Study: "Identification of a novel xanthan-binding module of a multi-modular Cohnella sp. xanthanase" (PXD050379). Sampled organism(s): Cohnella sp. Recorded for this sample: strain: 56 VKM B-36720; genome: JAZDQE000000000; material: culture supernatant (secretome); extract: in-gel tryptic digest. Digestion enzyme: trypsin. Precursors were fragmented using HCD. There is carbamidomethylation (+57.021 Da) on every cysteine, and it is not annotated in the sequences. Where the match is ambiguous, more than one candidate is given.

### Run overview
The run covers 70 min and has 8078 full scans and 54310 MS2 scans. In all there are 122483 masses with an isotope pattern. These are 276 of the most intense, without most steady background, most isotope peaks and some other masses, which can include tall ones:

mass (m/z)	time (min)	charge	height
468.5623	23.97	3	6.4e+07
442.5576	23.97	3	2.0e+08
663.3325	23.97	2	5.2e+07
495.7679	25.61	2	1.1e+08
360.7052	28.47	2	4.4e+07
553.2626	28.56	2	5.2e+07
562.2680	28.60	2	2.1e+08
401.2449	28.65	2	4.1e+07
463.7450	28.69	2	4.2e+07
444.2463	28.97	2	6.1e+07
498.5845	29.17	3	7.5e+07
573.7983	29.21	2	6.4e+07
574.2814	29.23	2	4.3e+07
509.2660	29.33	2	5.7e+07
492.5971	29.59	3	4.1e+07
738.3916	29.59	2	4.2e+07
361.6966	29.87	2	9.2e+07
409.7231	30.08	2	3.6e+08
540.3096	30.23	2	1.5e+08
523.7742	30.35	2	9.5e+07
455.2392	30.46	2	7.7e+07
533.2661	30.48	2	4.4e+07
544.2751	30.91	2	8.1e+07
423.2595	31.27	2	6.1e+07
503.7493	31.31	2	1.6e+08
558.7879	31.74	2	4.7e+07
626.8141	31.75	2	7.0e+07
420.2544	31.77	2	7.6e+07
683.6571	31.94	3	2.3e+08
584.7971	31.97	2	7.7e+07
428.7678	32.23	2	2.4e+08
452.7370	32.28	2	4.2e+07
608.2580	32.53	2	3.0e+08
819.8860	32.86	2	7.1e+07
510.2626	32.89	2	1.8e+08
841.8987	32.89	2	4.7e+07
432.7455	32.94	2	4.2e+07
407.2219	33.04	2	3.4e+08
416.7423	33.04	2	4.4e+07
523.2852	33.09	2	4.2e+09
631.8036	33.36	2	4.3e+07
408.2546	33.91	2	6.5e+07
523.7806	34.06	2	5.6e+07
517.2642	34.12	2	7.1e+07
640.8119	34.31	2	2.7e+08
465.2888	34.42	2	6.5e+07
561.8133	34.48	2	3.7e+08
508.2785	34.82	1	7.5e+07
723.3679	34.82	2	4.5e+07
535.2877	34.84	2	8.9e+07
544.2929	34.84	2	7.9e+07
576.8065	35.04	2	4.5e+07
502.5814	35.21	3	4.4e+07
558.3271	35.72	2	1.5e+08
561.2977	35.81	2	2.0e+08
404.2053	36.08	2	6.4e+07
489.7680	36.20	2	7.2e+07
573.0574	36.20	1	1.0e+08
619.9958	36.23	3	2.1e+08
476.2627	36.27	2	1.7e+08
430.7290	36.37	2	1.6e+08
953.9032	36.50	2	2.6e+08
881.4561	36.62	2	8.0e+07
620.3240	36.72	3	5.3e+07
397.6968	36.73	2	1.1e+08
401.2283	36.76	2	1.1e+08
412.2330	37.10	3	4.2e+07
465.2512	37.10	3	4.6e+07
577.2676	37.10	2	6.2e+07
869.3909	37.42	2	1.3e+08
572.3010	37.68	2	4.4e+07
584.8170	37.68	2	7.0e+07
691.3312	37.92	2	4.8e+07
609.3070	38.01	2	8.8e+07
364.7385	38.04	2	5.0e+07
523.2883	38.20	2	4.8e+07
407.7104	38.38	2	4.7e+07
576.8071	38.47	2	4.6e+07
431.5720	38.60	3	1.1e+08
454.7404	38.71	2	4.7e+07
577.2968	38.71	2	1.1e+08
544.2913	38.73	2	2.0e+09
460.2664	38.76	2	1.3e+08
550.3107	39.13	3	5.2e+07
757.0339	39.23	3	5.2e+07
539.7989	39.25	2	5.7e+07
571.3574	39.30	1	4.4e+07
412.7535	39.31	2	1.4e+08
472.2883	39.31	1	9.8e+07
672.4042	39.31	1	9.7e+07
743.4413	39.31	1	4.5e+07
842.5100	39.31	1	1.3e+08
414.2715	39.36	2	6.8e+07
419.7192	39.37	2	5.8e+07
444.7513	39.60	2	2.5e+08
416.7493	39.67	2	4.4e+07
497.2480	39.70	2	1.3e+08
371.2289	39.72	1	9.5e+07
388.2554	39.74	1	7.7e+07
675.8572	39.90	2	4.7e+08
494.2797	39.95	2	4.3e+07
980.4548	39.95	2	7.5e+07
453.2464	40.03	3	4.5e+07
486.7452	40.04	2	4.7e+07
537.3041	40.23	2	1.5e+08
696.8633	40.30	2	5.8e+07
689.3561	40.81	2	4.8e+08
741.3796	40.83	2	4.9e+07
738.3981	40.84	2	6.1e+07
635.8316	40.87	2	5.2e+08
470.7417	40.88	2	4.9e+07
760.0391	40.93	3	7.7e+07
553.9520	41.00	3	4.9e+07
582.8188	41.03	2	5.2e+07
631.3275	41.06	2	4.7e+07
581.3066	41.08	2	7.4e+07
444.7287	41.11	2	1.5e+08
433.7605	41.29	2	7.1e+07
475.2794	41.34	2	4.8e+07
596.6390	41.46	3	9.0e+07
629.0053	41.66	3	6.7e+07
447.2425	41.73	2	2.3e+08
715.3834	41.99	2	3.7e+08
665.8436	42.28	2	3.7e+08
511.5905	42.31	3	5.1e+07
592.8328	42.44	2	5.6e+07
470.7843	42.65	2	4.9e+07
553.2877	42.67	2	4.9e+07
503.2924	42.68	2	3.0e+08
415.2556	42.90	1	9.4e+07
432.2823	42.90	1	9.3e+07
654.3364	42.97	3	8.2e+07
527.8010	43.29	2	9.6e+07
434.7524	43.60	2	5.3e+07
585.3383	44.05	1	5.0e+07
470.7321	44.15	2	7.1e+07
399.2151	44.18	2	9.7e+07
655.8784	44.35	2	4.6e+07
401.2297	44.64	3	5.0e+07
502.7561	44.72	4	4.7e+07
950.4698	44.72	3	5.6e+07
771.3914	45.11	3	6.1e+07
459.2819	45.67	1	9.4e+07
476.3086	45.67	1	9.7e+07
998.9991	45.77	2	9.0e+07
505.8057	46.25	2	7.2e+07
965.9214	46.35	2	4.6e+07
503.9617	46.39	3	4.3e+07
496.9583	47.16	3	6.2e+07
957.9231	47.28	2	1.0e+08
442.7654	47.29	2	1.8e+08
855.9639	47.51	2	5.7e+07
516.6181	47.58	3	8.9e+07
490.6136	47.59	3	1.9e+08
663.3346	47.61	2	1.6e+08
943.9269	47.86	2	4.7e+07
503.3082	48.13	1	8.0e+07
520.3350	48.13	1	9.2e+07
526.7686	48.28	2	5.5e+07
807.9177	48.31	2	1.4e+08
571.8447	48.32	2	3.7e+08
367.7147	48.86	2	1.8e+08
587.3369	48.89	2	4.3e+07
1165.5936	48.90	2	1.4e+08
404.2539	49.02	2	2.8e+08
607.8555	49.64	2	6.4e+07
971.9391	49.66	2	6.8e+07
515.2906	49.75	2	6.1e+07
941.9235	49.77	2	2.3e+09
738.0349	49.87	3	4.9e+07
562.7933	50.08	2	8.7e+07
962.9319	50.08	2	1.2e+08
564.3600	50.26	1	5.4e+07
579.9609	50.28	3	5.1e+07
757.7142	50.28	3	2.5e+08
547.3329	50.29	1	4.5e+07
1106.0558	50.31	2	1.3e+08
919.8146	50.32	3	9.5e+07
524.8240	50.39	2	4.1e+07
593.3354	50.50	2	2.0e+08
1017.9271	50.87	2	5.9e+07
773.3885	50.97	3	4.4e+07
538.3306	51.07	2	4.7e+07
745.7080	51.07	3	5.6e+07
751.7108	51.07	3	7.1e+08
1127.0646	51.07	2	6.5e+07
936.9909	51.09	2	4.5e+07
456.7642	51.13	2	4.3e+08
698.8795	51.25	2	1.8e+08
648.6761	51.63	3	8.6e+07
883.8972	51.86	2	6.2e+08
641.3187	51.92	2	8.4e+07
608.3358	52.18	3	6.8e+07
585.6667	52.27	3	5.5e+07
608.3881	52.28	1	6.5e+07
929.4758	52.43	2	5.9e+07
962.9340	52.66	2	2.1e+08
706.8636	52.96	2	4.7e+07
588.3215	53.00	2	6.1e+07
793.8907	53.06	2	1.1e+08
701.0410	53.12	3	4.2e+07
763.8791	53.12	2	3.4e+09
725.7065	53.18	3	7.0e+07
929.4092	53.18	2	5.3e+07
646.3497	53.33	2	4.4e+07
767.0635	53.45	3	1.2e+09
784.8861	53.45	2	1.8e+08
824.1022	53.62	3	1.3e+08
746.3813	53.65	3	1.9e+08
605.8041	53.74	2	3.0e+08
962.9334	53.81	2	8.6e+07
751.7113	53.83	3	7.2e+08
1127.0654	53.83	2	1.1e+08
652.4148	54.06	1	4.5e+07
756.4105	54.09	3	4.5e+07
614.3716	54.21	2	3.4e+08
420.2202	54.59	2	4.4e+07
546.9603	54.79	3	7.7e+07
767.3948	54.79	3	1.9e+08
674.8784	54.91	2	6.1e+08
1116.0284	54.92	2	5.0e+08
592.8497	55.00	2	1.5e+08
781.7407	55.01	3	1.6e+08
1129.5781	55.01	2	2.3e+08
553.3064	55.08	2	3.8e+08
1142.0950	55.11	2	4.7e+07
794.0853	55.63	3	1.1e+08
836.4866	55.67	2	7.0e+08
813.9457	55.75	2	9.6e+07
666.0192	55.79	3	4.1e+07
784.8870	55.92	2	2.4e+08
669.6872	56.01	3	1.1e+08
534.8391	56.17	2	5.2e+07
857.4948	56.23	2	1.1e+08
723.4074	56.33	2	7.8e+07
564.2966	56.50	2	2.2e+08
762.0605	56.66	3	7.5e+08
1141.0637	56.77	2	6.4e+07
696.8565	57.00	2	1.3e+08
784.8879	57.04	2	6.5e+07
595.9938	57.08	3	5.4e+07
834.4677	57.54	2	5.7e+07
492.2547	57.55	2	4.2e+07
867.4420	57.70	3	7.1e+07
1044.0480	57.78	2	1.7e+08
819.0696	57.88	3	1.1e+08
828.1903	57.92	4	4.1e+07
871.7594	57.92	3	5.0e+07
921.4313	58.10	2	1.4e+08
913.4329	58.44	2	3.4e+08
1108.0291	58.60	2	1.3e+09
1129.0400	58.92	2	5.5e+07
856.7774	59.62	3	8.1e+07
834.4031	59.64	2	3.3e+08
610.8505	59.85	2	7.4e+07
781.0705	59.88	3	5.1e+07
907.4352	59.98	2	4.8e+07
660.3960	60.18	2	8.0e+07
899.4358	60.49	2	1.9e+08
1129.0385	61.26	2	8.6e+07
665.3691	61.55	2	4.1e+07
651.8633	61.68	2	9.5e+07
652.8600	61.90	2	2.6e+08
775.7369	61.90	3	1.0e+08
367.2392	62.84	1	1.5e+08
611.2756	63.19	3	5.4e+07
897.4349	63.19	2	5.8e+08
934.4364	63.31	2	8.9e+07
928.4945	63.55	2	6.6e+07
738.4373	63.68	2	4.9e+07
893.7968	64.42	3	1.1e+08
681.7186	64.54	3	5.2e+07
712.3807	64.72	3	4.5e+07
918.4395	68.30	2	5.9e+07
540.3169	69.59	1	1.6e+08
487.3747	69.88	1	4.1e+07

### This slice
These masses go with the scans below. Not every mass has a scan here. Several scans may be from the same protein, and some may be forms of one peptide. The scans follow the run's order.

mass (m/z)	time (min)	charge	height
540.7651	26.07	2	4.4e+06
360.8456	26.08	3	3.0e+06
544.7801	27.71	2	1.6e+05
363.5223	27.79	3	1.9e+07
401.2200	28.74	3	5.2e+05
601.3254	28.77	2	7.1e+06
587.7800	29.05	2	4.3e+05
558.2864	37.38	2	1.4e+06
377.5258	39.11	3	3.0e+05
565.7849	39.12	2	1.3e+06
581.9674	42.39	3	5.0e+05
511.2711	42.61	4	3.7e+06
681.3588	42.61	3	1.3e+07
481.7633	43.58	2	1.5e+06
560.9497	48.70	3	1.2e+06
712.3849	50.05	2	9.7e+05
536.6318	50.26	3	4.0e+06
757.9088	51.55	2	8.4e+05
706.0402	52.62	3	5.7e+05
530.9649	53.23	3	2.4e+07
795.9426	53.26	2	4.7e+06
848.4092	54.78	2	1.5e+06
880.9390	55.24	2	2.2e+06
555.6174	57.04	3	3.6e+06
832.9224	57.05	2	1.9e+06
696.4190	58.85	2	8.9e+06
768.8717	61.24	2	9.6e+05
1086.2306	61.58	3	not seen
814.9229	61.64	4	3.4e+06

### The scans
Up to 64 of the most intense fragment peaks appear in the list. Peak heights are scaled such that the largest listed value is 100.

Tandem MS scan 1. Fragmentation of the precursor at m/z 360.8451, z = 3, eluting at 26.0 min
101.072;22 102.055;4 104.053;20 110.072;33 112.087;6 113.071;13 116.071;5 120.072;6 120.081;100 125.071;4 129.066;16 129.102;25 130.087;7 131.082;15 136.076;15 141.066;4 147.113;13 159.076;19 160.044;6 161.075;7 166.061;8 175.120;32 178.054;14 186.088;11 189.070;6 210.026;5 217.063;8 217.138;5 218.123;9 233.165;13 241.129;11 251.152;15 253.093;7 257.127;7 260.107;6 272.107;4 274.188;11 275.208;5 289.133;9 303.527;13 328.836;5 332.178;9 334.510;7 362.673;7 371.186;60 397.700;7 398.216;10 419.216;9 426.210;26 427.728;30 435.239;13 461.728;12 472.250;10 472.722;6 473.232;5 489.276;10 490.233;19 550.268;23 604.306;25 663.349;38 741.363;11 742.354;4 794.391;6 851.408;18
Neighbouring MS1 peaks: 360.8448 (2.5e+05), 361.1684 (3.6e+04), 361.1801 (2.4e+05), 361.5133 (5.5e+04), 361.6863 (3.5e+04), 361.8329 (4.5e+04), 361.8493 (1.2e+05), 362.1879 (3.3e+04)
Hits:
1. TGAGMLDCKK [confident, 99%]
Source protein: Elongation factor Ts (tsf, A0ABT6TH80, Cohnella hashimotonis)
Identified fragments: Imm-M at 104.053, y1-18 at 129.102, y1-17 at 130.087, a2 at 131.082, b2-18 at 141.066, y1 at 147.113, b2 at 159.076, int(GAG) at 186.088, y3^2+ at 218.123, int(AGM) at 260.107, y2 at 275.208, y5^2+ at 332.178, y6^2+ at 397.700, y7^2+ at 426.210, y3 at 435.239, y8^2+ at 461.728, y9^2+ at 490.233, y4 at 550.268, y5 at 663.349, y6 at 794.391, y7 at 851.408

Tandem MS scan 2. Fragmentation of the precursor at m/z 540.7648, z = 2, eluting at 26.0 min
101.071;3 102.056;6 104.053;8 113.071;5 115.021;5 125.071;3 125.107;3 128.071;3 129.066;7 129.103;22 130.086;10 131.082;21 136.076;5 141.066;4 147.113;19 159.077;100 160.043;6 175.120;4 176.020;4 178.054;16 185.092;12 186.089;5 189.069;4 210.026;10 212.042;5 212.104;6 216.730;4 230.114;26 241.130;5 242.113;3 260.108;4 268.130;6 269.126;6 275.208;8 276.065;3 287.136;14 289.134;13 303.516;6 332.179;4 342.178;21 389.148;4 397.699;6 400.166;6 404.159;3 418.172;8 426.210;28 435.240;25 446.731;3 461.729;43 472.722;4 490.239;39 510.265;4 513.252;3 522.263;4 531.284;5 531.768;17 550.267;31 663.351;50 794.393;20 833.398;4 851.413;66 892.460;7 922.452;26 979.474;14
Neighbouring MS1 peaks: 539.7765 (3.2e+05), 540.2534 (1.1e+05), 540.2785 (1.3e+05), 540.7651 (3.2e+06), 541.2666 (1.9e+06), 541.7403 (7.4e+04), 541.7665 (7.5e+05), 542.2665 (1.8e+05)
Same neutral mass as scan 1, in a different charge state and at about the same time. The peaks in common include that scan's y5, y5^2+, y6, y6^2+, y7, y7^2+, y8^2+ and y9^2+.
Hits:
1. TGAGMLDCKK [confident, 99%]
Source protein: Elongation factor Ts (tsf, A0ABT6TH80, Cohnella hashimotonis)
Identified fragments: int(GA-28) at 101.071, Imm-M at 104.053, int(GA) at 129.066, y1-18 at 129.103, y1-17 at 130.086, a2 at 131.082, b2-18 at 141.066, y1 at 147.113, b2 at 159.077, int(GAG) at 186.089, int(GM) at 189.069, b3-18 at 212.104, b3 at 230.114, int(AGM) at 260.108, b4-18 at 269.126, y2 at 275.208, int(DC) at 276.065, b4 at 287.136, int(CK) at 289.134, y5^2+ at 332.179, int(LDC) at 389.148, y6^2+ at 397.699, b5-18 at 400.166, int(DCK) at 404.159, b5 at 418.172, y7^2+ at 426.210, y3 at 435.240, y8^2+ at 461.729, y9^2+ at 490.239, b6-18 at 513.252, y4 at 550.267, y5 at 663.351, y6 at 794.393, y7-18 at 833.398, y7 at 851.413, y8 at 922.452, y9 at 979.474

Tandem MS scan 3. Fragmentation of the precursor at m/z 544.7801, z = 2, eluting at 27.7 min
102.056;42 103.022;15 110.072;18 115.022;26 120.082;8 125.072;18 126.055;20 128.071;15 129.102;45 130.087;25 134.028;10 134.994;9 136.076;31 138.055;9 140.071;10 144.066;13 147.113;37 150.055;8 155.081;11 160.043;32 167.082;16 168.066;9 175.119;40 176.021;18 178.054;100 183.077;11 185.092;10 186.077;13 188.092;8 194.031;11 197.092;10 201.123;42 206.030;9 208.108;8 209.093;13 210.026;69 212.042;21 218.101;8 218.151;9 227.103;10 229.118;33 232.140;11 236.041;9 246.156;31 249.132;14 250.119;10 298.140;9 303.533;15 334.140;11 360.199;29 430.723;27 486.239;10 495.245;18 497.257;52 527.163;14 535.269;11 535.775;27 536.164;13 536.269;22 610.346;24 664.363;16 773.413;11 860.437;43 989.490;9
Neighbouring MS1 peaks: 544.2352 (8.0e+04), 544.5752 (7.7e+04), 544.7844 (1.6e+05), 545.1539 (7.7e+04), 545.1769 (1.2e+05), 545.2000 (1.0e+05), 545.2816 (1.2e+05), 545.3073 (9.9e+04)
Hits:
1. VESYIHGAGR [confident, 99%]
Source protein: Elongation factor Ts (tsf, A0ABT6TH80, Cohnella hashimotonis)
Identified fragments: Imm-E at 102.056, Imm-H at 110.072, Imm-Y at 136.076, y1 at 175.119, a2 at 201.123, b2 at 229.118, y2 at 232.140, y5^2+ at 249.132, b3-18 at 298.140, y4 at 360.199, y8^2+ at 430.723, y9-18^2+ at 486.239, y9^2+ at 495.245, y5 at 497.257, precursor-18^2+ at 535.775, precursor-17^2+ at 536.269, y6 at 610.346, y7 at 773.413, y8 at 860.437, y9 at 989.490

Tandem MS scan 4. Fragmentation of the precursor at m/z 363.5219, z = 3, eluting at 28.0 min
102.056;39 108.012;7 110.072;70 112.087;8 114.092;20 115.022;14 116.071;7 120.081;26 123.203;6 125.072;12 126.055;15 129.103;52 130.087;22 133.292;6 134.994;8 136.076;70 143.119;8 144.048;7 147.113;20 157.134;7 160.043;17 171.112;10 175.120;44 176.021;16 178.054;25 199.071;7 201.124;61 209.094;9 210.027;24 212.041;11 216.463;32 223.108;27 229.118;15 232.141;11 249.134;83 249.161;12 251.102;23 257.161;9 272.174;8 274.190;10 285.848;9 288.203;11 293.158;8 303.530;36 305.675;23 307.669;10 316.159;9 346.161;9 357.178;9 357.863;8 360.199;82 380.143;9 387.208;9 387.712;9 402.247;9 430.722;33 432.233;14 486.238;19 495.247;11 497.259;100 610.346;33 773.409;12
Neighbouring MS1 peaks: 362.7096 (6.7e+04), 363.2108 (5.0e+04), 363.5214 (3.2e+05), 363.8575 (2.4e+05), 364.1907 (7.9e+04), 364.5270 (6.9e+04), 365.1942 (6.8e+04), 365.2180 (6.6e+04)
Same neutral mass as scan 3, in a different charge state and at about the same time. The peaks in common include scan 3's y2, y4, y5, y5^2+, y6, y7, y8^2+ and y9^2+.
Hits:
1. VESYIHGAGR [confident, 99%]
Source protein: Elongation factor Ts (tsf, A0ABT6TH80, Cohnella hashimotonis)
Identified fragments: Imm-E at 102.056, Imm-H at 110.072, Imm-R-17 at 112.087, Imm-Y at 136.076, y1 at 175.120, a2 at 201.124, int(SY-28) at 223.108, b2 at 229.118, y2 at 232.141, y5^2+ at 249.134, int(SY) at 251.102, y6^2+ at 305.675, y4 at 360.199, y7^2+ at 387.208, y8^2+ at 430.722, y9-18^2+ at 486.238, y9^2+ at 495.247, y5 at 497.259, y6 at 610.346, y7 at 773.409

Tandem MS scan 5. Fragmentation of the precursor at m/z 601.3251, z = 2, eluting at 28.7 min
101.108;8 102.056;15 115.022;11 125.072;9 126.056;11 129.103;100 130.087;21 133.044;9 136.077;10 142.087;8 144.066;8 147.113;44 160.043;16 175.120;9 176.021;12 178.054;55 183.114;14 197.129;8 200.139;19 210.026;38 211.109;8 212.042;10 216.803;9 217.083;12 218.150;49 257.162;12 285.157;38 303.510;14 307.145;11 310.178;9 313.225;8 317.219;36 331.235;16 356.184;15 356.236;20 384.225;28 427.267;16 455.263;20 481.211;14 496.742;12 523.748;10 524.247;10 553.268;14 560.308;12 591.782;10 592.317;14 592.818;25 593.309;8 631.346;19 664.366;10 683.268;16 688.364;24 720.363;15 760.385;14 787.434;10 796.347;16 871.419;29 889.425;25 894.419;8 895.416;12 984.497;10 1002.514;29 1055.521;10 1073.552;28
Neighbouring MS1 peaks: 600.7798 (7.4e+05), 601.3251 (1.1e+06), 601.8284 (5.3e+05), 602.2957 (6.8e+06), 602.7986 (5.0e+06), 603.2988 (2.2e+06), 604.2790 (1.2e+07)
Hits:
1. KALEEAGGDIAK [confident, 99%]
Source protein: Elongation factor Ts (tsf, A0ABT6TH80, Cohnella hashimotonis)
Identified fragments: a1 at 101.108, Imm-E at 102.056, y1-18 at 129.103, y1-17 at 130.087, y1 at 147.113, b2-17 at 183.114, b2 at 200.139, y2 at 218.150, b3 at 313.225, y3 at 331.235, y6 at 560.308, precursor-18^2+ at 592.317, precursor-17^2+ at 592.818, y7 at 631.346, y8 at 760.385, b9 at 871.419, y9 at 889.425, b10 at 984.497, y10 at 1002.514, y11 at 1073.552

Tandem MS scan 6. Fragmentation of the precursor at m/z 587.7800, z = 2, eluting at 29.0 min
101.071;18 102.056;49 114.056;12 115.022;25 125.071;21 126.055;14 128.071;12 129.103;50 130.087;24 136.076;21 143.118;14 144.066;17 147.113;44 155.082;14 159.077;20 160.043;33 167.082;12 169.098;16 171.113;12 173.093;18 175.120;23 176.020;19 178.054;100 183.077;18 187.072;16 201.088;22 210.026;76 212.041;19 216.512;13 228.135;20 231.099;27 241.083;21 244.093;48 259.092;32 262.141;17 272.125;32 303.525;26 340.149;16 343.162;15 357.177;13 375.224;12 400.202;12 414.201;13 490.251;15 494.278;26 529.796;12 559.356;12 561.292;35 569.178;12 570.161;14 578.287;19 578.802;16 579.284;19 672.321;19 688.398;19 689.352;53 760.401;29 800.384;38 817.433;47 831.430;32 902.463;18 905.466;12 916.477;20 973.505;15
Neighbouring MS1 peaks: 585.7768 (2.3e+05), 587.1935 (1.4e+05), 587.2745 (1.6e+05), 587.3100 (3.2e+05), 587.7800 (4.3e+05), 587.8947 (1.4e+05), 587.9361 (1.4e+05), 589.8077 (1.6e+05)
Hits:
1. EEVQQADLDK [fairly confident, 90%]
Source protein: Elongation factor Ts (tsf, A0ABT6TH80, Cohnella hashimotonis)
Identified fragments: Imm-Q at 101.071, a1 at 102.056, y1-18 at 129.103, y1-17 at 130.087, y1 at 147.113, a2 at 231.099, b2-18 at 241.083, b2 at 259.092, y2 at 262.141, b3-18 at 340.149, int(EVQ) at 357.177, y3 at 375.224, y7-18^2+ at 400.202, y4 at 490.251, y5 at 561.292, y6-17 at 672.321, y6 at 689.352, y7-17 at 800.384, y8 at 916.477

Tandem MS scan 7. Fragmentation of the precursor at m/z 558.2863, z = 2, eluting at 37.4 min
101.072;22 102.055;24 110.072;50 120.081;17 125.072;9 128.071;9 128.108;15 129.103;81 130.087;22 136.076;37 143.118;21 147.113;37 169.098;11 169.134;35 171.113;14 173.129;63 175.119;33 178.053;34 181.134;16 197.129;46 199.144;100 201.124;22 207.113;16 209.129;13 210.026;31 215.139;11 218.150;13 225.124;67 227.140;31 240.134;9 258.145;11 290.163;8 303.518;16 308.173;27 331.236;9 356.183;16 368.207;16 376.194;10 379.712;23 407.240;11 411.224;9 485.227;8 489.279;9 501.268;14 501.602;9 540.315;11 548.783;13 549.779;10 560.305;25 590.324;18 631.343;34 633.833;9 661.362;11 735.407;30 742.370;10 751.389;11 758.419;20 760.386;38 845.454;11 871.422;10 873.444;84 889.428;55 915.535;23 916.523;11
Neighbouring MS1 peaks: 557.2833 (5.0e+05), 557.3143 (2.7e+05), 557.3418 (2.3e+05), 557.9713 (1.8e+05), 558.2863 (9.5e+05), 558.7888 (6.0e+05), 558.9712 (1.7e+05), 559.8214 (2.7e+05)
Compared with scan 5, the neutral mass is about 86.08 Da lighter. Recurring here: that scan's y1, y2, y3, y6, y7, y8 and y9. Moved by the same mass: scan 5's b3 to 227.140 (b2 here).
Hits:
1. (ac)-ALEEAGGDIAK [fairly confident, 85%]
Source protein: Elongation factor Ts (tsf, A0ABT6TH80, Cohnella hashimotonis)
Identified fragments: Imm-E at 102.055, y1-18 at 129.103, y1-17 at 130.087, y1 at 147.113, a2 at 199.144, y2-17 at 201.124, b2-18 at 209.129, y2 at 218.150, b2 at 227.140, y3 at 331.236, b3 at 356.183, b4 at 485.227, y6 at 560.305, y7 at 631.343, y8-18 at 742.370, y8 at 760.386, y9-18 at 871.422, y9 at 889.428

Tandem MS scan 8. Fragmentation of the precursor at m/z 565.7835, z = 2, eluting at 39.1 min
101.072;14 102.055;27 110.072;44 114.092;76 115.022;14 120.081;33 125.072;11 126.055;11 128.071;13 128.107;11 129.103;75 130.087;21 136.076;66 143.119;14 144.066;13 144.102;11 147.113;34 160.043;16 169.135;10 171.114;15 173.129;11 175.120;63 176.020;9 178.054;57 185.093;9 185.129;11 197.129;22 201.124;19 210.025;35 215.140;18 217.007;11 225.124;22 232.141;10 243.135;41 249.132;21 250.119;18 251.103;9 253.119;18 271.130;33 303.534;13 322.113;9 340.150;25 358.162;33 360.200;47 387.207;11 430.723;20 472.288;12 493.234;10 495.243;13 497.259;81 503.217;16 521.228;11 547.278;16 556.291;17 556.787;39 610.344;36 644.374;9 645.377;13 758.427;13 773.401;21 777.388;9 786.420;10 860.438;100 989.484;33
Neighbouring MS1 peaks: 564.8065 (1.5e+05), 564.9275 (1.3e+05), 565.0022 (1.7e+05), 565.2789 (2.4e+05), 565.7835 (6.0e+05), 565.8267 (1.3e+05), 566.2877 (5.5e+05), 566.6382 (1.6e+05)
Compared with scan 3, the neutral mass is about 42.01 Da heavier. Recurring here: scan 3's y5, y5^2+, y6, y7, y8, y8^2+, y9 and y9^2+. Shifted by that mass: scan 3's b2 to 271.130.
Hits:
1. (ac)-VESYIHGAGR [fairly confident, 90%]
Source protein: Elongation factor Ts (tsf, A0ABT6TH80, Cohnella hashimotonis)
Identified fragments: Imm-E at 102.055, Imm-H at 110.072, a1 at 114.092, Imm-Y at 136.076, y1 at 175.120, y2 at 232.141, a2 at 243.135, y5^2+ at 249.132, int(SY) at 251.103, b2-18 at 253.119, b2 at 271.130, b3-18 at 340.150, b3 at 358.162, y4 at 360.200, y7^2+ at 387.207, y8^2+ at 430.723, a4 at 493.234, y9^2+ at 495.243, y5 at 497.259, b4-18 at 503.217, b4 at 521.228, y6 at 610.344, y7 at 773.401, y8 at 860.438, y9 at 989.484

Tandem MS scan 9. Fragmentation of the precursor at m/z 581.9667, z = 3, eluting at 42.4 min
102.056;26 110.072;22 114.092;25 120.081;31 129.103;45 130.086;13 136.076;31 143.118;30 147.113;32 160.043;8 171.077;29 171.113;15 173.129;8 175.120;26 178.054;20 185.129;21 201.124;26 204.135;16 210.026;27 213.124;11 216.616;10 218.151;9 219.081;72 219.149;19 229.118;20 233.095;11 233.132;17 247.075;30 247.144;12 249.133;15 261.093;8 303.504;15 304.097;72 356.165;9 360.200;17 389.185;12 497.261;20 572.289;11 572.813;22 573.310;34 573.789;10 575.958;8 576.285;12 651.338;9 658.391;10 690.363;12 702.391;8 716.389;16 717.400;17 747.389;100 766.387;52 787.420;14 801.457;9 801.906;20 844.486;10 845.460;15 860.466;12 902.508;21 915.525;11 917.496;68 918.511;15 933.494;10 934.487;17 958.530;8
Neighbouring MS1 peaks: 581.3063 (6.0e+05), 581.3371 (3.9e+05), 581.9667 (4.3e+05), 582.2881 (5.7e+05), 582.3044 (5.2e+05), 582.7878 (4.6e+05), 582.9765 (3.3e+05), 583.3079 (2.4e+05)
Hits:
1. (fo)-IATEGRVESYIHGAGR [doubtful, 35%]
Source protein: Elongation factor Ts (tsf, A0ABT6TH80, Cohnella hashimotonis), if the peptide is right
Identified fragments: Imm-E at 102.056, Imm-H at 110.072, a1 at 114.092, Imm-Y at 136.076, y1 at 175.120, a2 at 185.129, b2 at 213.124, y5^2+ at 249.133, y4 at 360.200, y5 at 497.261, precursor-18^3+ at 575.958, precursor-17^3+ at 576.285, y12^2+ at 651.338, y14^2+ at 766.387, y15^2+ at 801.906

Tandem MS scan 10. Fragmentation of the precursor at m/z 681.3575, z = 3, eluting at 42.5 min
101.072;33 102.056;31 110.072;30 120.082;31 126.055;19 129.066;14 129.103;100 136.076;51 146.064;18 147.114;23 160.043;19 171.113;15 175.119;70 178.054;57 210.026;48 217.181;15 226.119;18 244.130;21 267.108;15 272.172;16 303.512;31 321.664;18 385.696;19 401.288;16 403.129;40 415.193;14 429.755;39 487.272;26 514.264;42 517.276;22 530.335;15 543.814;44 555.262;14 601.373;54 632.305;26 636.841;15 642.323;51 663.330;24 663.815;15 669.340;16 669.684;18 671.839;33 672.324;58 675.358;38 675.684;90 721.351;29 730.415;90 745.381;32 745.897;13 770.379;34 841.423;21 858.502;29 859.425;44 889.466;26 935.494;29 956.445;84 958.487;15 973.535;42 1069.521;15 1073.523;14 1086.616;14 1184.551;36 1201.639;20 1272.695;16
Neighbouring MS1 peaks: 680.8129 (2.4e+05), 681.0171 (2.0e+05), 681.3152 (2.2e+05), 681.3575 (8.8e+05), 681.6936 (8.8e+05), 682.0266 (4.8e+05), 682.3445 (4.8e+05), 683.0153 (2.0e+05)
Hits:
1. REEVQQADLDKEAEILR [confident, 99%]
Source protein: Elongation factor Ts (tsf, A0ABT6TH80, Cohnella hashimotonis)
Identified fragments: Imm-Q at 101.072, Imm-E at 102.056, y1 at 175.119, int(DK) at 244.130, b5^2+ at 321.664, b6^2+ at 385.696, y3 at 401.288, b3 at 415.193, y7^2+ at 429.755, y8^2+ at 487.272, b4 at 514.264, y4 at 530.335, y9^2+ at 543.814, y5 at 601.373, y11^2+ at 636.841, b5 at 642.323, precursor-18^3+ at 675.358, precursor-17^3+ at 675.684, b12^2+ at 721.351, y6 at 730.415, b6 at 770.379, b7 at 841.423, y7 at 858.502, b8 at 956.445, y8 at 973.535, b9 at 1069.521, y9 at 1086.616, b10 at 1184.551, y10 at 1201.639, y11 at 1272.695

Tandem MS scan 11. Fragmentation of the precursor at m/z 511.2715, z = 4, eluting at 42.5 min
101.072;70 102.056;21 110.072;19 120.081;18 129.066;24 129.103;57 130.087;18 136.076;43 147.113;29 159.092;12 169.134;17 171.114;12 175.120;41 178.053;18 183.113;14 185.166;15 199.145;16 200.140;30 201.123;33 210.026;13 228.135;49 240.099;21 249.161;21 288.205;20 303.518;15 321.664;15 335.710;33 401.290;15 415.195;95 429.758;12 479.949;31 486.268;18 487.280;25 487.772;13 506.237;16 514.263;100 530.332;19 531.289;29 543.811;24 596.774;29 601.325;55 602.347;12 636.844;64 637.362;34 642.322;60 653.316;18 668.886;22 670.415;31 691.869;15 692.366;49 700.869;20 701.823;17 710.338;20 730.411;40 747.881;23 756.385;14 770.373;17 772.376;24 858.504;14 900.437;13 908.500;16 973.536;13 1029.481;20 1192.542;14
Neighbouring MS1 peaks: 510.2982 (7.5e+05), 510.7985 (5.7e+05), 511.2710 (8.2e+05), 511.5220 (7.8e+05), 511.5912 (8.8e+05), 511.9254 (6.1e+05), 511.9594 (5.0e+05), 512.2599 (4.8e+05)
Same neutral mass as scan 10, in a different charge state and at about the same time. Recurring here: that scan's y3, y4, y6, y7, y7^2+, y8, y9^2+ and y11^2+.
Hits:
1. REEVQQADLDKEAEILR [confident, 99%]
Source protein: Elongation factor Ts (tsf, A0ABT6TH80, Cohnella hashimotonis)
Identified fragments: Imm-Q at 101.072, Imm-E at 102.056, y1 at 175.120, int(VQ-28) at 200.140, int(VQ) at 228.135, y2 at 288.205, b5^2+ at 321.664, y3 at 401.290, b3 at 415.195, y7^2+ at 429.758, a4 at 486.268, b4 at 514.263, y4 at 530.332, y9^2+ at 543.811, y10^2+ at 601.325, y11^2+ at 636.844, b5 at 642.322, y12-18^2+ at 691.869, y12-17^2+ at 692.366, y12^2+ at 700.869, y6 at 730.411, y13-17^2+ at 756.385, b6 at 770.373, y7 at 858.504, y8 at 973.536

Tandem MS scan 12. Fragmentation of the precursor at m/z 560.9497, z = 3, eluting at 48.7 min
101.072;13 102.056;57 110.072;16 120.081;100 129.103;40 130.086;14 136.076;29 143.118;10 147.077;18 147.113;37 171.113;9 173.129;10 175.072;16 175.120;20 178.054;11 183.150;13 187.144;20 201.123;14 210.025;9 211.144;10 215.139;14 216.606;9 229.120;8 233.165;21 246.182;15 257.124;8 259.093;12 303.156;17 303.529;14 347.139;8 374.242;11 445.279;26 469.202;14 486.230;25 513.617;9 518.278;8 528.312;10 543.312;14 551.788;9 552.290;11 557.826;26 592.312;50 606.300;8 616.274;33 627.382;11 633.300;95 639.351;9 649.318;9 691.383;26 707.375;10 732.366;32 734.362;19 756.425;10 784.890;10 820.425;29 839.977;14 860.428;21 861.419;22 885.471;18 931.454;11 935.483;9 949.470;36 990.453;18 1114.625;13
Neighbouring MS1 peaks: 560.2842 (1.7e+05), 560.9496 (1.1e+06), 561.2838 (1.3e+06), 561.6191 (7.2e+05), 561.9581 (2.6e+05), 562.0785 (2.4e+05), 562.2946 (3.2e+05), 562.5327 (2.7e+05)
Hits:
1. KQDNFVEEVM(ox)AQVK [confident, 99%]
Source protein: Elongation factor Ts (tsf, A0ABT6TH80, Cohnella hashimotonis)
Identified fragments: Imm-Q at 101.072, Imm-E at 102.056, Imm-F at 120.081, y1-18 at 129.103, y1-17 at 130.086, y1 at 147.113, int(VE-28) at 201.123, int(VE) at 229.120, y2 at 246.182, int(EE) at 259.093, int(M(ox)AQ) at 347.139, y3 at 374.242, y4 at 445.279, b4-17 at 469.202, b4 at 486.230, y5-64 at 528.312, y5 at 592.312, b5-17 at 616.274, y6-64 at 627.382, b5 at 633.300, y6 at 691.383, b6 at 732.366, y7-64 at 756.425, y7 at 820.425, b7 at 861.419, y8-64 at 885.471, y8-18 at 931.454, y8 at 949.470, b8 at 990.453

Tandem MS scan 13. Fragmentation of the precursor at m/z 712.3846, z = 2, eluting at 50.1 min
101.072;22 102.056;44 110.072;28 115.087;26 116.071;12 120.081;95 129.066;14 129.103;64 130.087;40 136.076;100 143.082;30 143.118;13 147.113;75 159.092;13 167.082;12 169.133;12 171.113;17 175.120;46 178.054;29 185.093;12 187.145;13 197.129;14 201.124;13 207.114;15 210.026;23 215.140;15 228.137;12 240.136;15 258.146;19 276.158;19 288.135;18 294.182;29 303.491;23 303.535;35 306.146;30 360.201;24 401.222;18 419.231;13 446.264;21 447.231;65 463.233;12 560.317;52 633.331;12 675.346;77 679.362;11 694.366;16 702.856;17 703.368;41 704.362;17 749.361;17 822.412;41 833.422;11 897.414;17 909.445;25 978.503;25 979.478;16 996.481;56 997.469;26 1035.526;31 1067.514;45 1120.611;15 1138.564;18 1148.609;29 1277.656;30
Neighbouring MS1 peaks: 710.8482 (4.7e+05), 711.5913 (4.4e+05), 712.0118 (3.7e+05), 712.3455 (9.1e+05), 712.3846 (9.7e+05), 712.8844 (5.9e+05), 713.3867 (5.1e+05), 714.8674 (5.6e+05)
Hits:
1. FVRFELGEGLEK [fairly confident, 90%]
Source protein: Elongation factor Ts (tsf, A0ABT6TH80, Cohnella hashimotonis)
Identified fragments: Imm-E at 102.056, Imm-F at 120.081, y1-18 at 129.103, y1-17 at 130.087, y1 at 147.113, y2-18 at 258.146, y2 at 276.158, y4 at 446.264, b5 at 679.362, precursor-18^2+ at 703.368, b8 at 978.503, b9 at 1035.526, a10 at 1120.611, b10 at 1148.609, b11 at 1277.656

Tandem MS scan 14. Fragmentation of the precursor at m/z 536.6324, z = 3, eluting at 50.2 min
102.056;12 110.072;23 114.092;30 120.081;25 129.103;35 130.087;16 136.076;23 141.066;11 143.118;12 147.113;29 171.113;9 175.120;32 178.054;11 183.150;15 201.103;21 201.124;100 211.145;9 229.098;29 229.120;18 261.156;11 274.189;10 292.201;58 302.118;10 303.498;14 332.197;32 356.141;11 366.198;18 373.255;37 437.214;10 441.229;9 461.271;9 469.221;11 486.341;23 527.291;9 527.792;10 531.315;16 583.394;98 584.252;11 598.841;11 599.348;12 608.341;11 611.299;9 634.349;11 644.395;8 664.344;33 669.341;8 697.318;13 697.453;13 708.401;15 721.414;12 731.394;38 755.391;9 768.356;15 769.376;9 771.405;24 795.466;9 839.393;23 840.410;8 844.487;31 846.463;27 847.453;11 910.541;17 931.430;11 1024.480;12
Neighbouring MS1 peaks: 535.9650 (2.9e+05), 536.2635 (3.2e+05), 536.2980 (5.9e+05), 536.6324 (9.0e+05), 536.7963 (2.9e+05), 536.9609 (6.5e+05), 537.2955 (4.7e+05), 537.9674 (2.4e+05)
Hits:
1. DIAM(ox)HIAAANPLVVR as its M+1 isotope [fairly confident, 95%]
Source protein: Elongation factor Ts (tsf, A0ABT6TH80, Cohnella hashimotonis)
Identified fragments: Imm-H at 110.072, y1 at 175.120, a2 at 201.124, b2 at 229.120, y2 at 274.189, y5^2+ at 292.201, int(AM(ox)H) at 356.141, y3 at 373.255, int(IAM(ox)H) at 469.221, y4 at 486.341, y5 at 583.394, b5 at 584.252, b8 at 839.393, y9 at 910.541, b10 at 1024.480

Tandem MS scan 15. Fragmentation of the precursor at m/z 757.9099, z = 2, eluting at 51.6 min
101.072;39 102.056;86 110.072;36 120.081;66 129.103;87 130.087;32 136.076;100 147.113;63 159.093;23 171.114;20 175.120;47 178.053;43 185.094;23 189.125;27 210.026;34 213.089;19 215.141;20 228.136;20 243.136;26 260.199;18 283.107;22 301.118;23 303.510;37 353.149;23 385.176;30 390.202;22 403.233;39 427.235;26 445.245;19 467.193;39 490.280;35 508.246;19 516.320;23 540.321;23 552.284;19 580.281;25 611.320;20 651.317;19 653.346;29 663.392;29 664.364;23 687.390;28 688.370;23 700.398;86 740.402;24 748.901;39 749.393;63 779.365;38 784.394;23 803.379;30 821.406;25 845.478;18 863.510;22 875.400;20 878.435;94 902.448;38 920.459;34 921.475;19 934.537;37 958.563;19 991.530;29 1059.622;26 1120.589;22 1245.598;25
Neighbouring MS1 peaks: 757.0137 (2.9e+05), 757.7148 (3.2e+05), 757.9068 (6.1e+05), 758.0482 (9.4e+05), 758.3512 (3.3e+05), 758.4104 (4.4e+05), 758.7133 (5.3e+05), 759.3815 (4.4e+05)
Hits:
1. DPDKTIQTLLNEK [confident, 99%]
Source protein: Elongation factor Ts (tsf, A0ABT6TH80, Cohnella hashimotonis)
Identified fragments: Imm-Q at 101.072, Imm-E at 102.056, y1-18 at 129.103, y1-17 at 130.087, y1 at 147.113, a2 at 185.094, b2 at 213.089, y3 at 390.202, y12^2+ at 700.398, precursor-18^2+ at 748.901, precursor-17^2+ at 749.393, y7 at 845.478, y8 at 958.563, y9 at 1059.622

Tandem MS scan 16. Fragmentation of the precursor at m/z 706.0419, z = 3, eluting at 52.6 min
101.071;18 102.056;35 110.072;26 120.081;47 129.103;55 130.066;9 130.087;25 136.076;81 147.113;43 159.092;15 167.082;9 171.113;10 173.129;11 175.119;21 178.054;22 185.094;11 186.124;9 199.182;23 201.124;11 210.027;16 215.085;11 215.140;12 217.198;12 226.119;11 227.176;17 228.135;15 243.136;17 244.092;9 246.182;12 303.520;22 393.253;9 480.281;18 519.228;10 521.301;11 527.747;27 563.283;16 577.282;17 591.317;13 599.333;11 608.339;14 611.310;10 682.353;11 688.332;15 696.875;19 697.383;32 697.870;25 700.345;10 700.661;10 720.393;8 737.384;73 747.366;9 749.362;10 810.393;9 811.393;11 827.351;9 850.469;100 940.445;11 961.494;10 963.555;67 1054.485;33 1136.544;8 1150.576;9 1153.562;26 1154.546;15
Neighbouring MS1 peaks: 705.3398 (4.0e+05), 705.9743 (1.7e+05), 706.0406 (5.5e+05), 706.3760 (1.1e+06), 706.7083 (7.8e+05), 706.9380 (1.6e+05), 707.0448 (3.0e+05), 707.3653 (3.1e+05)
Hits:
1. LNKYYEENVLLEQSFVK [confident, 99%]
Source protein: Elongation factor Ts (tsf, A0ABT6TH80, Cohnella hashimotonis)
Identified fragments: Imm-Q at 101.071, Imm-E at 102.056, Imm-F at 120.081, y1-18 at 129.103, y1-17 at 130.087, Imm-Y at 136.076, y1 at 147.113, int(LL-28) at 199.182, int(LE-28) at 215.140, int(LL) at 227.176, b2 at 228.135, int(LE) at 243.136, int(EN) at 244.092, y2 at 246.182, y3 at 393.253, y4 at 480.281, b8-17^2+ at 519.228, b8^2+ at 527.747, b9^2+ at 577.282, y5-17 at 591.317, y5 at 608.339, b5 at 682.353, y6 at 737.384, b6 at 811.393, y7 at 850.469, b7 at 940.445, y8 at 963.555, b8 at 1054.485, b9 at 1153.562

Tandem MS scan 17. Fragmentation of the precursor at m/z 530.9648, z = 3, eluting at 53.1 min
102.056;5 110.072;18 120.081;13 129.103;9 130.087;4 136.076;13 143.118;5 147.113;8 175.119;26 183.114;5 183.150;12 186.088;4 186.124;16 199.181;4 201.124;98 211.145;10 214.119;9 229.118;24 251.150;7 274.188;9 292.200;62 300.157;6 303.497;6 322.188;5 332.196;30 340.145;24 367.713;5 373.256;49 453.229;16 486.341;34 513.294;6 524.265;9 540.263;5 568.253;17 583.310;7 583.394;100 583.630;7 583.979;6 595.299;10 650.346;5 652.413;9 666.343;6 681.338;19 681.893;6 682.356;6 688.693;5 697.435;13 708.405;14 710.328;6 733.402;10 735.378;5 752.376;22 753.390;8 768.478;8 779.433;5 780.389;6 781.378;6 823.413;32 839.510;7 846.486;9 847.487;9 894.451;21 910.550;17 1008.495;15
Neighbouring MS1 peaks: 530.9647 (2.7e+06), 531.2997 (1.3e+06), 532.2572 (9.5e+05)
Hits:
1. DIAMHIAAANPLVVR [confident, 99%]
Source protein: Elongation factor Ts (tsf, A0ABT6TH80, Cohnella hashimotonis)
Identified fragments: Imm-H at 110.072, y1 at 175.119, int(PL-28) at 183.150, int(AN) at 186.088, a2 at 201.124, int(PL) at 211.145, int(AAA) at 214.119, b2 at 229.118, int(HI) at 251.150, y2 at 274.188, y5^2+ at 292.200, b3 at 300.157, int(HIA) at 322.188, int(AMH) at 340.145, y3 at 373.256, int(IAMH) at 453.229, y4 at 486.341, a5 at 540.263, b5 at 568.253, y5 at 583.394, b13-18^2+ at 650.346, b6 at 681.338, y13^2+ at 681.893, y6 at 697.435, b7 at 752.376, y7 at 768.478, b8 at 823.413, y8 at 839.510, b9 at 894.451, y9 at 910.550, b10 at 1008.495

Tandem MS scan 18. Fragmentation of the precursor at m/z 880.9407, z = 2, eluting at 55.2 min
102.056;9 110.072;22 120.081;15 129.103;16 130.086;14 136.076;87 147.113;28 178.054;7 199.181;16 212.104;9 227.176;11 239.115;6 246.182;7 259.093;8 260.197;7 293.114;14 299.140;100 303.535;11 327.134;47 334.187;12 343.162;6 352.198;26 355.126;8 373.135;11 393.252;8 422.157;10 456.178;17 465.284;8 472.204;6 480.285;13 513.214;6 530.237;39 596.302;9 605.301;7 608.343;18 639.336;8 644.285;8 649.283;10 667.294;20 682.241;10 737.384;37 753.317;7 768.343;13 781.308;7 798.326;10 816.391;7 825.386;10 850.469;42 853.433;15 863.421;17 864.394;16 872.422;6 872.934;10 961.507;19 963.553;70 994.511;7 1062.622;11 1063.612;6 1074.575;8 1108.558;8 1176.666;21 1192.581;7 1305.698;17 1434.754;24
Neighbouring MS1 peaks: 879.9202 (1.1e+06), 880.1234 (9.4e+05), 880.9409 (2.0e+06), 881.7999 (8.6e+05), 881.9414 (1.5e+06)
Relative to scan 16, this peptide measures about 355.24 Da lighter. The peaks in common include that scan's y1, y2, y3, y4, y5, y6, y7 and y8. Moved by the same mass: that scan's b9 to 798.326 (b6 here).
Hits:
1. YYEENVLLEQSFVK [confident, 99%]
Source protein: Elongation factor Ts (tsf, A0ABT6TH80, Cohnella hashimotonis)
Identified fragments: Imm-E at 102.056, Imm-F at 120.081, y1-18 at 129.103, y1-17 at 130.086, Imm-Y at 136.076, y1 at 147.113, int(LL-28) at 199.181, int(LL) at 227.176, y2 at 246.182, int(EE) at 259.093, int(YE) at 293.114, a2 at 299.140, b2 at 327.134, int(ENV) at 343.162, int(EEN-18) at 355.126, int(EEN) at 373.135, y3 at 393.252, int(YEE) at 422.157, b3 at 456.178, int(EENV) at 472.204, y4 at 480.285, y5 at 608.343, b5-17 at 682.241, y6 at 737.384, b6-17 at 781.308, b6 at 798.326, y7 at 850.469, precursor-17^2+ at 872.422, y8 at 963.553, y9 at 1062.622, y10 at 1176.666, y11 at 1305.698, y12 at 1434.754

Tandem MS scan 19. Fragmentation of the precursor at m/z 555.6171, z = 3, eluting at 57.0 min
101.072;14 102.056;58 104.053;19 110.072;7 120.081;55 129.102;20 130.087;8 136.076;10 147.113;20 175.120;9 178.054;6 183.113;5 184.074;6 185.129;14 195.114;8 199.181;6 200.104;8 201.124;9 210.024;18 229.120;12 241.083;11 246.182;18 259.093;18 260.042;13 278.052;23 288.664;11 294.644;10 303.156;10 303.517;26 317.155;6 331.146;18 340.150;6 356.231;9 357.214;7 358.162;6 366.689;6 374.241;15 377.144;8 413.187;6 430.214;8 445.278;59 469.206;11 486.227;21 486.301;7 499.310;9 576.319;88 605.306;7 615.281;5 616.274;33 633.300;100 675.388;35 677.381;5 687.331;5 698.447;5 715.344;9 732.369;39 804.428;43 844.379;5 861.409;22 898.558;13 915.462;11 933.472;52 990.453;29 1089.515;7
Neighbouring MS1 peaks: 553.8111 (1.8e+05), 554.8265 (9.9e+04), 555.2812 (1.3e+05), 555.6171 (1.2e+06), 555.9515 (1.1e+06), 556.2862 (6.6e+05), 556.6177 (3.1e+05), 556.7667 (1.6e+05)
Relative to scan 12, the neutral mass is about 16.00 Da lighter. Recurring here: that scan's b5, b6, b7, b8, y1, y2, y3 and y4. Moved by the same mass: scan 12's y5 to 576.319, y6 to 675.388, y7 to 804.428, y8 to 933.472.
Hits:
1. KQDNFVEEVMAQVK [confident, 99%]
Source protein: Elongation factor Ts (tsf, A0ABT6TH80, Cohnella hashimotonis)
Identified fragments: Imm-Q at 101.072, Imm-E at 102.056, Imm-M at 104.053, Imm-F at 120.081, y1-18 at 129.102, y1-17 at 130.087, y1 at 147.113, int(AQ) at 200.104, int(VE-28) at 201.124, int(VE) at 229.120, int(EE-18) at 241.083, y2 at 246.182, int(EE) at 259.093, y5^2+ at 288.664, b5^2+ at 317.155, int(MAQ) at 331.146, int(VEE-18) at 340.150, y3-18 at 356.231, y3-17 at 357.214, int(VEE) at 358.162, b6^2+ at 366.689, y3 at 374.241, int(DNF) at 377.144, int(VMAQ) at 430.214, y4 at 445.278, b4-17 at 469.206, b4 at 486.227, y5 at 576.319, a5 at 605.306, b5-17 at 616.274, b5 at 633.300, y6 at 675.388, b6-17 at 715.344, b6 at 732.369, y7 at 804.428, b7-17 at 844.379, b7 at 861.409, y8-18 at 915.462, y8 at 933.472, b8 at 990.453, b9 at 1089.515

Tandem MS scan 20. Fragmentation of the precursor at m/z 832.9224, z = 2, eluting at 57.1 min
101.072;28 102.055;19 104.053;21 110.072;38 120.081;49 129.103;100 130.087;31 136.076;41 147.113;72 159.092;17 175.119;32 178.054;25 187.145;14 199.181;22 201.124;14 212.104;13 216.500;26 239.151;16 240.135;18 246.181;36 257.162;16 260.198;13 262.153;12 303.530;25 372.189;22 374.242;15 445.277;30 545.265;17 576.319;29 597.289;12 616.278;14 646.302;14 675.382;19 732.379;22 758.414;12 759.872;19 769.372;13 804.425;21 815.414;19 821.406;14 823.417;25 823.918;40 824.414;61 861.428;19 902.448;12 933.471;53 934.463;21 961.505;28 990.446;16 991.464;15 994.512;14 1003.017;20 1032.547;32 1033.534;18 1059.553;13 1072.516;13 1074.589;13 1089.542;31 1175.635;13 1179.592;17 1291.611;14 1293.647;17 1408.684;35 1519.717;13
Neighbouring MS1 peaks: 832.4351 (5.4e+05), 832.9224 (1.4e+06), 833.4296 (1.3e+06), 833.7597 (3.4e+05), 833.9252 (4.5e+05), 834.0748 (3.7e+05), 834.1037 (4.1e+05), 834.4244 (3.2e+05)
Same neutral mass as scan 19, at another charge and at about the same time. Shared peaks include that scan's y1, y2, y3, y4, y5, y6, y7 and y8.
Hits:
1. KQDNFVEEVMAQVK [confident, 99%]
Source protein: Elongation factor Ts (tsf, A0ABT6TH80, Cohnella hashimotonis)
Identified fragments: Imm-Q at 101.072, Imm-E at 102.055, Imm-M at 104.053, Imm-F at 120.081, y1-18 at 129.103, y1-17 at 130.087, y1 at 147.113, b2-18 at 239.151, b2-17 at 240.135, y2 at 246.181, b2 at 257.162, b3 at 372.189, y3 at 374.242, y4 at 445.277, b9^2+ at 545.265, y5 at 576.319, b5-17 at 616.278, b11^2+ at 646.302, y6 at 675.382, b6 at 732.379, b13^2+ at 759.872, y7 at 804.425, precursor-18^2+ at 823.918, precursor-17^2+ at 824.414, y8 at 933.471, b8 at 990.446, y9 at 1032.547, b9-17 at 1072.516, b9 at 1089.542, y10 at 1179.592, b11 at 1291.611, y11 at 1293.647, y12 at 1408.684, y13-17 at 1519.717

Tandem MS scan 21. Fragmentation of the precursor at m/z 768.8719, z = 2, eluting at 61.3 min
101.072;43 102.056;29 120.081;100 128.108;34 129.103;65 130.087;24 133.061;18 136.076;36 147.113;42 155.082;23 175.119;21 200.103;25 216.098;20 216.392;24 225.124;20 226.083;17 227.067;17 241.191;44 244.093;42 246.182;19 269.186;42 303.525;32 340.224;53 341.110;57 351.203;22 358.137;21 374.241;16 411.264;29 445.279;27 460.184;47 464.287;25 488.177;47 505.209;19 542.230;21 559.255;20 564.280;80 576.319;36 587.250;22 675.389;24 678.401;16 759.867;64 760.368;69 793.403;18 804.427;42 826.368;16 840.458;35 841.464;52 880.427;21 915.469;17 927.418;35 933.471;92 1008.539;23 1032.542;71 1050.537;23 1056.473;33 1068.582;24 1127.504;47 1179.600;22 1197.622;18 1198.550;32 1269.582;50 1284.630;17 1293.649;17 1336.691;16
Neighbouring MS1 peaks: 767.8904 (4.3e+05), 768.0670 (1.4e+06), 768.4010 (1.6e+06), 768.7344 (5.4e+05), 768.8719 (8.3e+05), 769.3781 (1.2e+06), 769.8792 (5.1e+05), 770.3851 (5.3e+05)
Relative to scan 19, the neutral mass is about 128.10 Da lighter. Shared peaks include that scan's y1, y2, y3, y4, y5, y6, y7 and y8. Moved by the same mass: that scan's b4 to 358.137 (b3 here), b5 to 505.209 (b4 here).
Hits:
1. QDNFVEEVMAQVK [confident, 99%]
Source protein: Elongation factor Ts (tsf, A0ABT6TH80, Cohnella hashimotonis)
Identified fragments: a1 at 101.072, Imm-E at 102.056, Imm-F at 120.081, y1-18 at 129.103, y1-17 at 130.087, y1 at 147.113, int(AQ) at 200.103, a2 at 216.098, b2-18 at 226.083, b2-17 at 227.067, b2 at 244.093, y2 at 246.182, b3-17 at 341.110, b3 at 358.137, y3 at 374.241, y4 at 445.279, b4-17 at 488.177, b4 at 505.209, y5 at 576.319, b5-17 at 587.250, y6 at 675.389, precursor-18^2+ at 759.867, precursor-17^2+ at 760.368, y7 at 804.427, y8-18 at 915.469, y8 at 933.471, y9 at 1032.542, y10 at 1179.600, y11 at 1293.649

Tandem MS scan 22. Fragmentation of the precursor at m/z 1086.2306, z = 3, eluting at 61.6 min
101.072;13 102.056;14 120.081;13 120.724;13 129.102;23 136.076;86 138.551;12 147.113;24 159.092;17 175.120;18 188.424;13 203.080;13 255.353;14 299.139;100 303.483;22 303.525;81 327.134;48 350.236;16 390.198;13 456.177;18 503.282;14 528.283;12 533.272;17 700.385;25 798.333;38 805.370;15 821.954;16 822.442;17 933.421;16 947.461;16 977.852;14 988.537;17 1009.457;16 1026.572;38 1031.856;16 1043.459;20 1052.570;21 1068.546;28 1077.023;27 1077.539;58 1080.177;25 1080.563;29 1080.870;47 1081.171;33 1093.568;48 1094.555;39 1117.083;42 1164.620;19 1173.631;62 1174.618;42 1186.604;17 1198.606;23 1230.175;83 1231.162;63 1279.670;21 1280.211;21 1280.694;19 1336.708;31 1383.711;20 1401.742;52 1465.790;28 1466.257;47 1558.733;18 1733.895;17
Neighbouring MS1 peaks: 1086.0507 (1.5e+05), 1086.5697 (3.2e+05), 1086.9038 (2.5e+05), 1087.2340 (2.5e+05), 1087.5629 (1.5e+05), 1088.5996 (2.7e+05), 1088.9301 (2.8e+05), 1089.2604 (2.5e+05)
Compared with scan 18, this peptide measures about 1495.80 Da heavier. The peaks in common include that scan's b2, b3, b6 and y1.
Hits:
1. YYEENVLLEQSFVKDPDKTIQTLLNEK [confident, 99%]
Source protein: Elongation factor Ts (tsf, A0ABT6TH80, Cohnella hashimotonis)
Identified fragments: Imm-Q at 101.072, Imm-E at 102.056, Imm-F at 120.081, y1-18 at 129.102, Imm-Y at 136.076, y1 at 147.113, a2 at 299.139, b2 at 327.134, y3 at 390.198, b3 at 456.177, y4 at 503.282, b6 at 798.333, y14^2+ at 821.954, y17^2+ at 988.537, y18^2+ at 1052.570, y19^2+ at 1117.083, y20-18^2+ at 1164.620, y20^2+ at 1173.631, y21^2+ at 1230.175

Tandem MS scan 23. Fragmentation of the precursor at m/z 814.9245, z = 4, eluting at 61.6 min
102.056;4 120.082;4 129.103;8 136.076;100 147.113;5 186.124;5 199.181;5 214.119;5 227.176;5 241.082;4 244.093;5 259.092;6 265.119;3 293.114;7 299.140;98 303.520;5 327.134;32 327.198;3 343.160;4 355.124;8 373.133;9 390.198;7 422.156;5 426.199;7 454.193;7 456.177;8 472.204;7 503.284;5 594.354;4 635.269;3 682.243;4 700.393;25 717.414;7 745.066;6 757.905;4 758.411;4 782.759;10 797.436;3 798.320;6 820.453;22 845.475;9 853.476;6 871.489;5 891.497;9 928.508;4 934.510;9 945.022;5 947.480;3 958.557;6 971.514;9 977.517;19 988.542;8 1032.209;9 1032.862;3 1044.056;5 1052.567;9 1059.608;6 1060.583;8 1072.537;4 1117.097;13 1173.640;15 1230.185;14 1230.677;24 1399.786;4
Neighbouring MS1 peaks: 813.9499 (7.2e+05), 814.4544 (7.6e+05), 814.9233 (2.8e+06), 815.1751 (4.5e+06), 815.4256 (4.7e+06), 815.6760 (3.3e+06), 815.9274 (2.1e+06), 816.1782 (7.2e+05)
Same neutral mass as scan 22, at another charge and at about the same time. Recurring here: that scan's y1, y3, y4, y17^2+, y18^2+, y19^2+, y20^2+ and y21^2+.
Hits:
1. YYEENVLLEQSFVKDPDKTIQTLLNEK [confident, 99%]
Source protein: Elongation factor Ts (tsf, A0ABT6TH80, Cohnella hashimotonis)
Identified fragments: Imm-E at 102.056, Imm-F at 120.082, y1-18 at 129.103, Imm-Y at 136.076, y1 at 147.113, int(NV-28) at 186.124, int(LL-28) at 199.181, int(NV) at 214.119, int(LL) at 227.176, int(EE-18) at 241.082, int(EN) at 244.093, int(EE) at 259.092, int(YE-28) at 265.119, int(YE) at 293.114, a2 at 299.140, b2 at 327.134, int(ENV) at 343.160, int(EEN-18) at 355.124, int(EEN) at 373.133, y3 at 390.198, int(YEE) at 422.156, b3 at 456.177, int(EENV) at 472.204, y4 at 503.284, y10^2+ at 594.354, b5-17 at 682.243, y12^2+ at 700.393, y6 at 717.414, y19^3+ at 745.066, y13^2+ at 757.905, y13^2+ isotope at 758.411, y20^3+ at 782.759, y21^3+ at 820.453, y7 at 845.475, y22^3+ at 853.476, y15^2+ at 871.489, y23^3+ at 891.497, y24^3+ at 934.510, y16^2+ at 945.022, y8 at 958.557, y25^3+ at 977.517, y17^2+ at 988.542, y18-17^2+ at 1044.056, y18^2+ at 1052.567, y9 at 1059.608, y19^2+ at 1117.097, y20^2+ at 1173.640, y21^2+ at 1230.185, y21^2+ isotope at 1230.677, y12 at 1399.786

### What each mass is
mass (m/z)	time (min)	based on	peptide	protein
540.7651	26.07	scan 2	TGAGMLDCKK	tsf
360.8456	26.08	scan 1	TGAGMLDCKK	tsf
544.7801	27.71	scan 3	VESYIHGAGR	tsf
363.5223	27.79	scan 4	VESYIHGAGR	tsf
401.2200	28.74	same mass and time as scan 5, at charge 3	KALEEAGGDIAK	tsf
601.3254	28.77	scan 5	KALEEAGGDIAK	tsf
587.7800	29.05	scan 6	EEVQQADLDK	tsf
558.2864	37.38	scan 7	(ac)-ALEEAGGDIAK	tsf
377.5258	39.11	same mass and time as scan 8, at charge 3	(ac)-VESYIHGAGR	tsf
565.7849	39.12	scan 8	(ac)-VESYIHGAGR	tsf
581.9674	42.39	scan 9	(fo)-IATEGRVESYIHGAGR (only a guess)	tsf, if the peptide is right
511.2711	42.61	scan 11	REEVQQADLDKEAEILR	tsf
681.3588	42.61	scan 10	REEVQQADLDKEAEILR	tsf
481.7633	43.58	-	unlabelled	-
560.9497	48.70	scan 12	KQDNFVEEVM(ox)AQVK	tsf
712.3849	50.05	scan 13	FVRFELGEGLEK	tsf
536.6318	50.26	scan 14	DIAM(ox)HIAAANPLVVR as its M+1 isotope	tsf
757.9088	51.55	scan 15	DPDKTIQTLLNEK	tsf
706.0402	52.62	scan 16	LNKYYEENVLLEQSFVK	tsf
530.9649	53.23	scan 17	DIAMHIAAANPLVVR	tsf
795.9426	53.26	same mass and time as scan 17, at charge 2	DIAMHIAAANPLVVR	tsf
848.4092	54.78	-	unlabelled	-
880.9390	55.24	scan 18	YYEENVLLEQSFVK	tsf
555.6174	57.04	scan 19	KQDNFVEEVMAQVK	tsf
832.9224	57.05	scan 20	KQDNFVEEVMAQVK	tsf
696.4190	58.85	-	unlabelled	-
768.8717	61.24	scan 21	QDNFVEEVMAQVK	tsf
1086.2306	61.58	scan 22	YYEENVLLEQSFVKDPDKTIQTLLNEK	tsf
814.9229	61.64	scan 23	YYEENVLLEQSFVKDPDKTIQTLLNEK	tsf

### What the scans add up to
- Scans 1, 2, 3, 4, 5, 6, 7, 8, 10, 11, 12, 13, 14, 15, 16, 17, 18, 19, 20, 21, 22 and 23: 14 peptides of Elongation factor Ts (tsf, A0ABT6TH80, Cohnella hashimotonis). These scans cover residues 15-35, 61-70, 96-127, 148-177 and 190-215 of its 216 residues. Scan 9 may belong here too.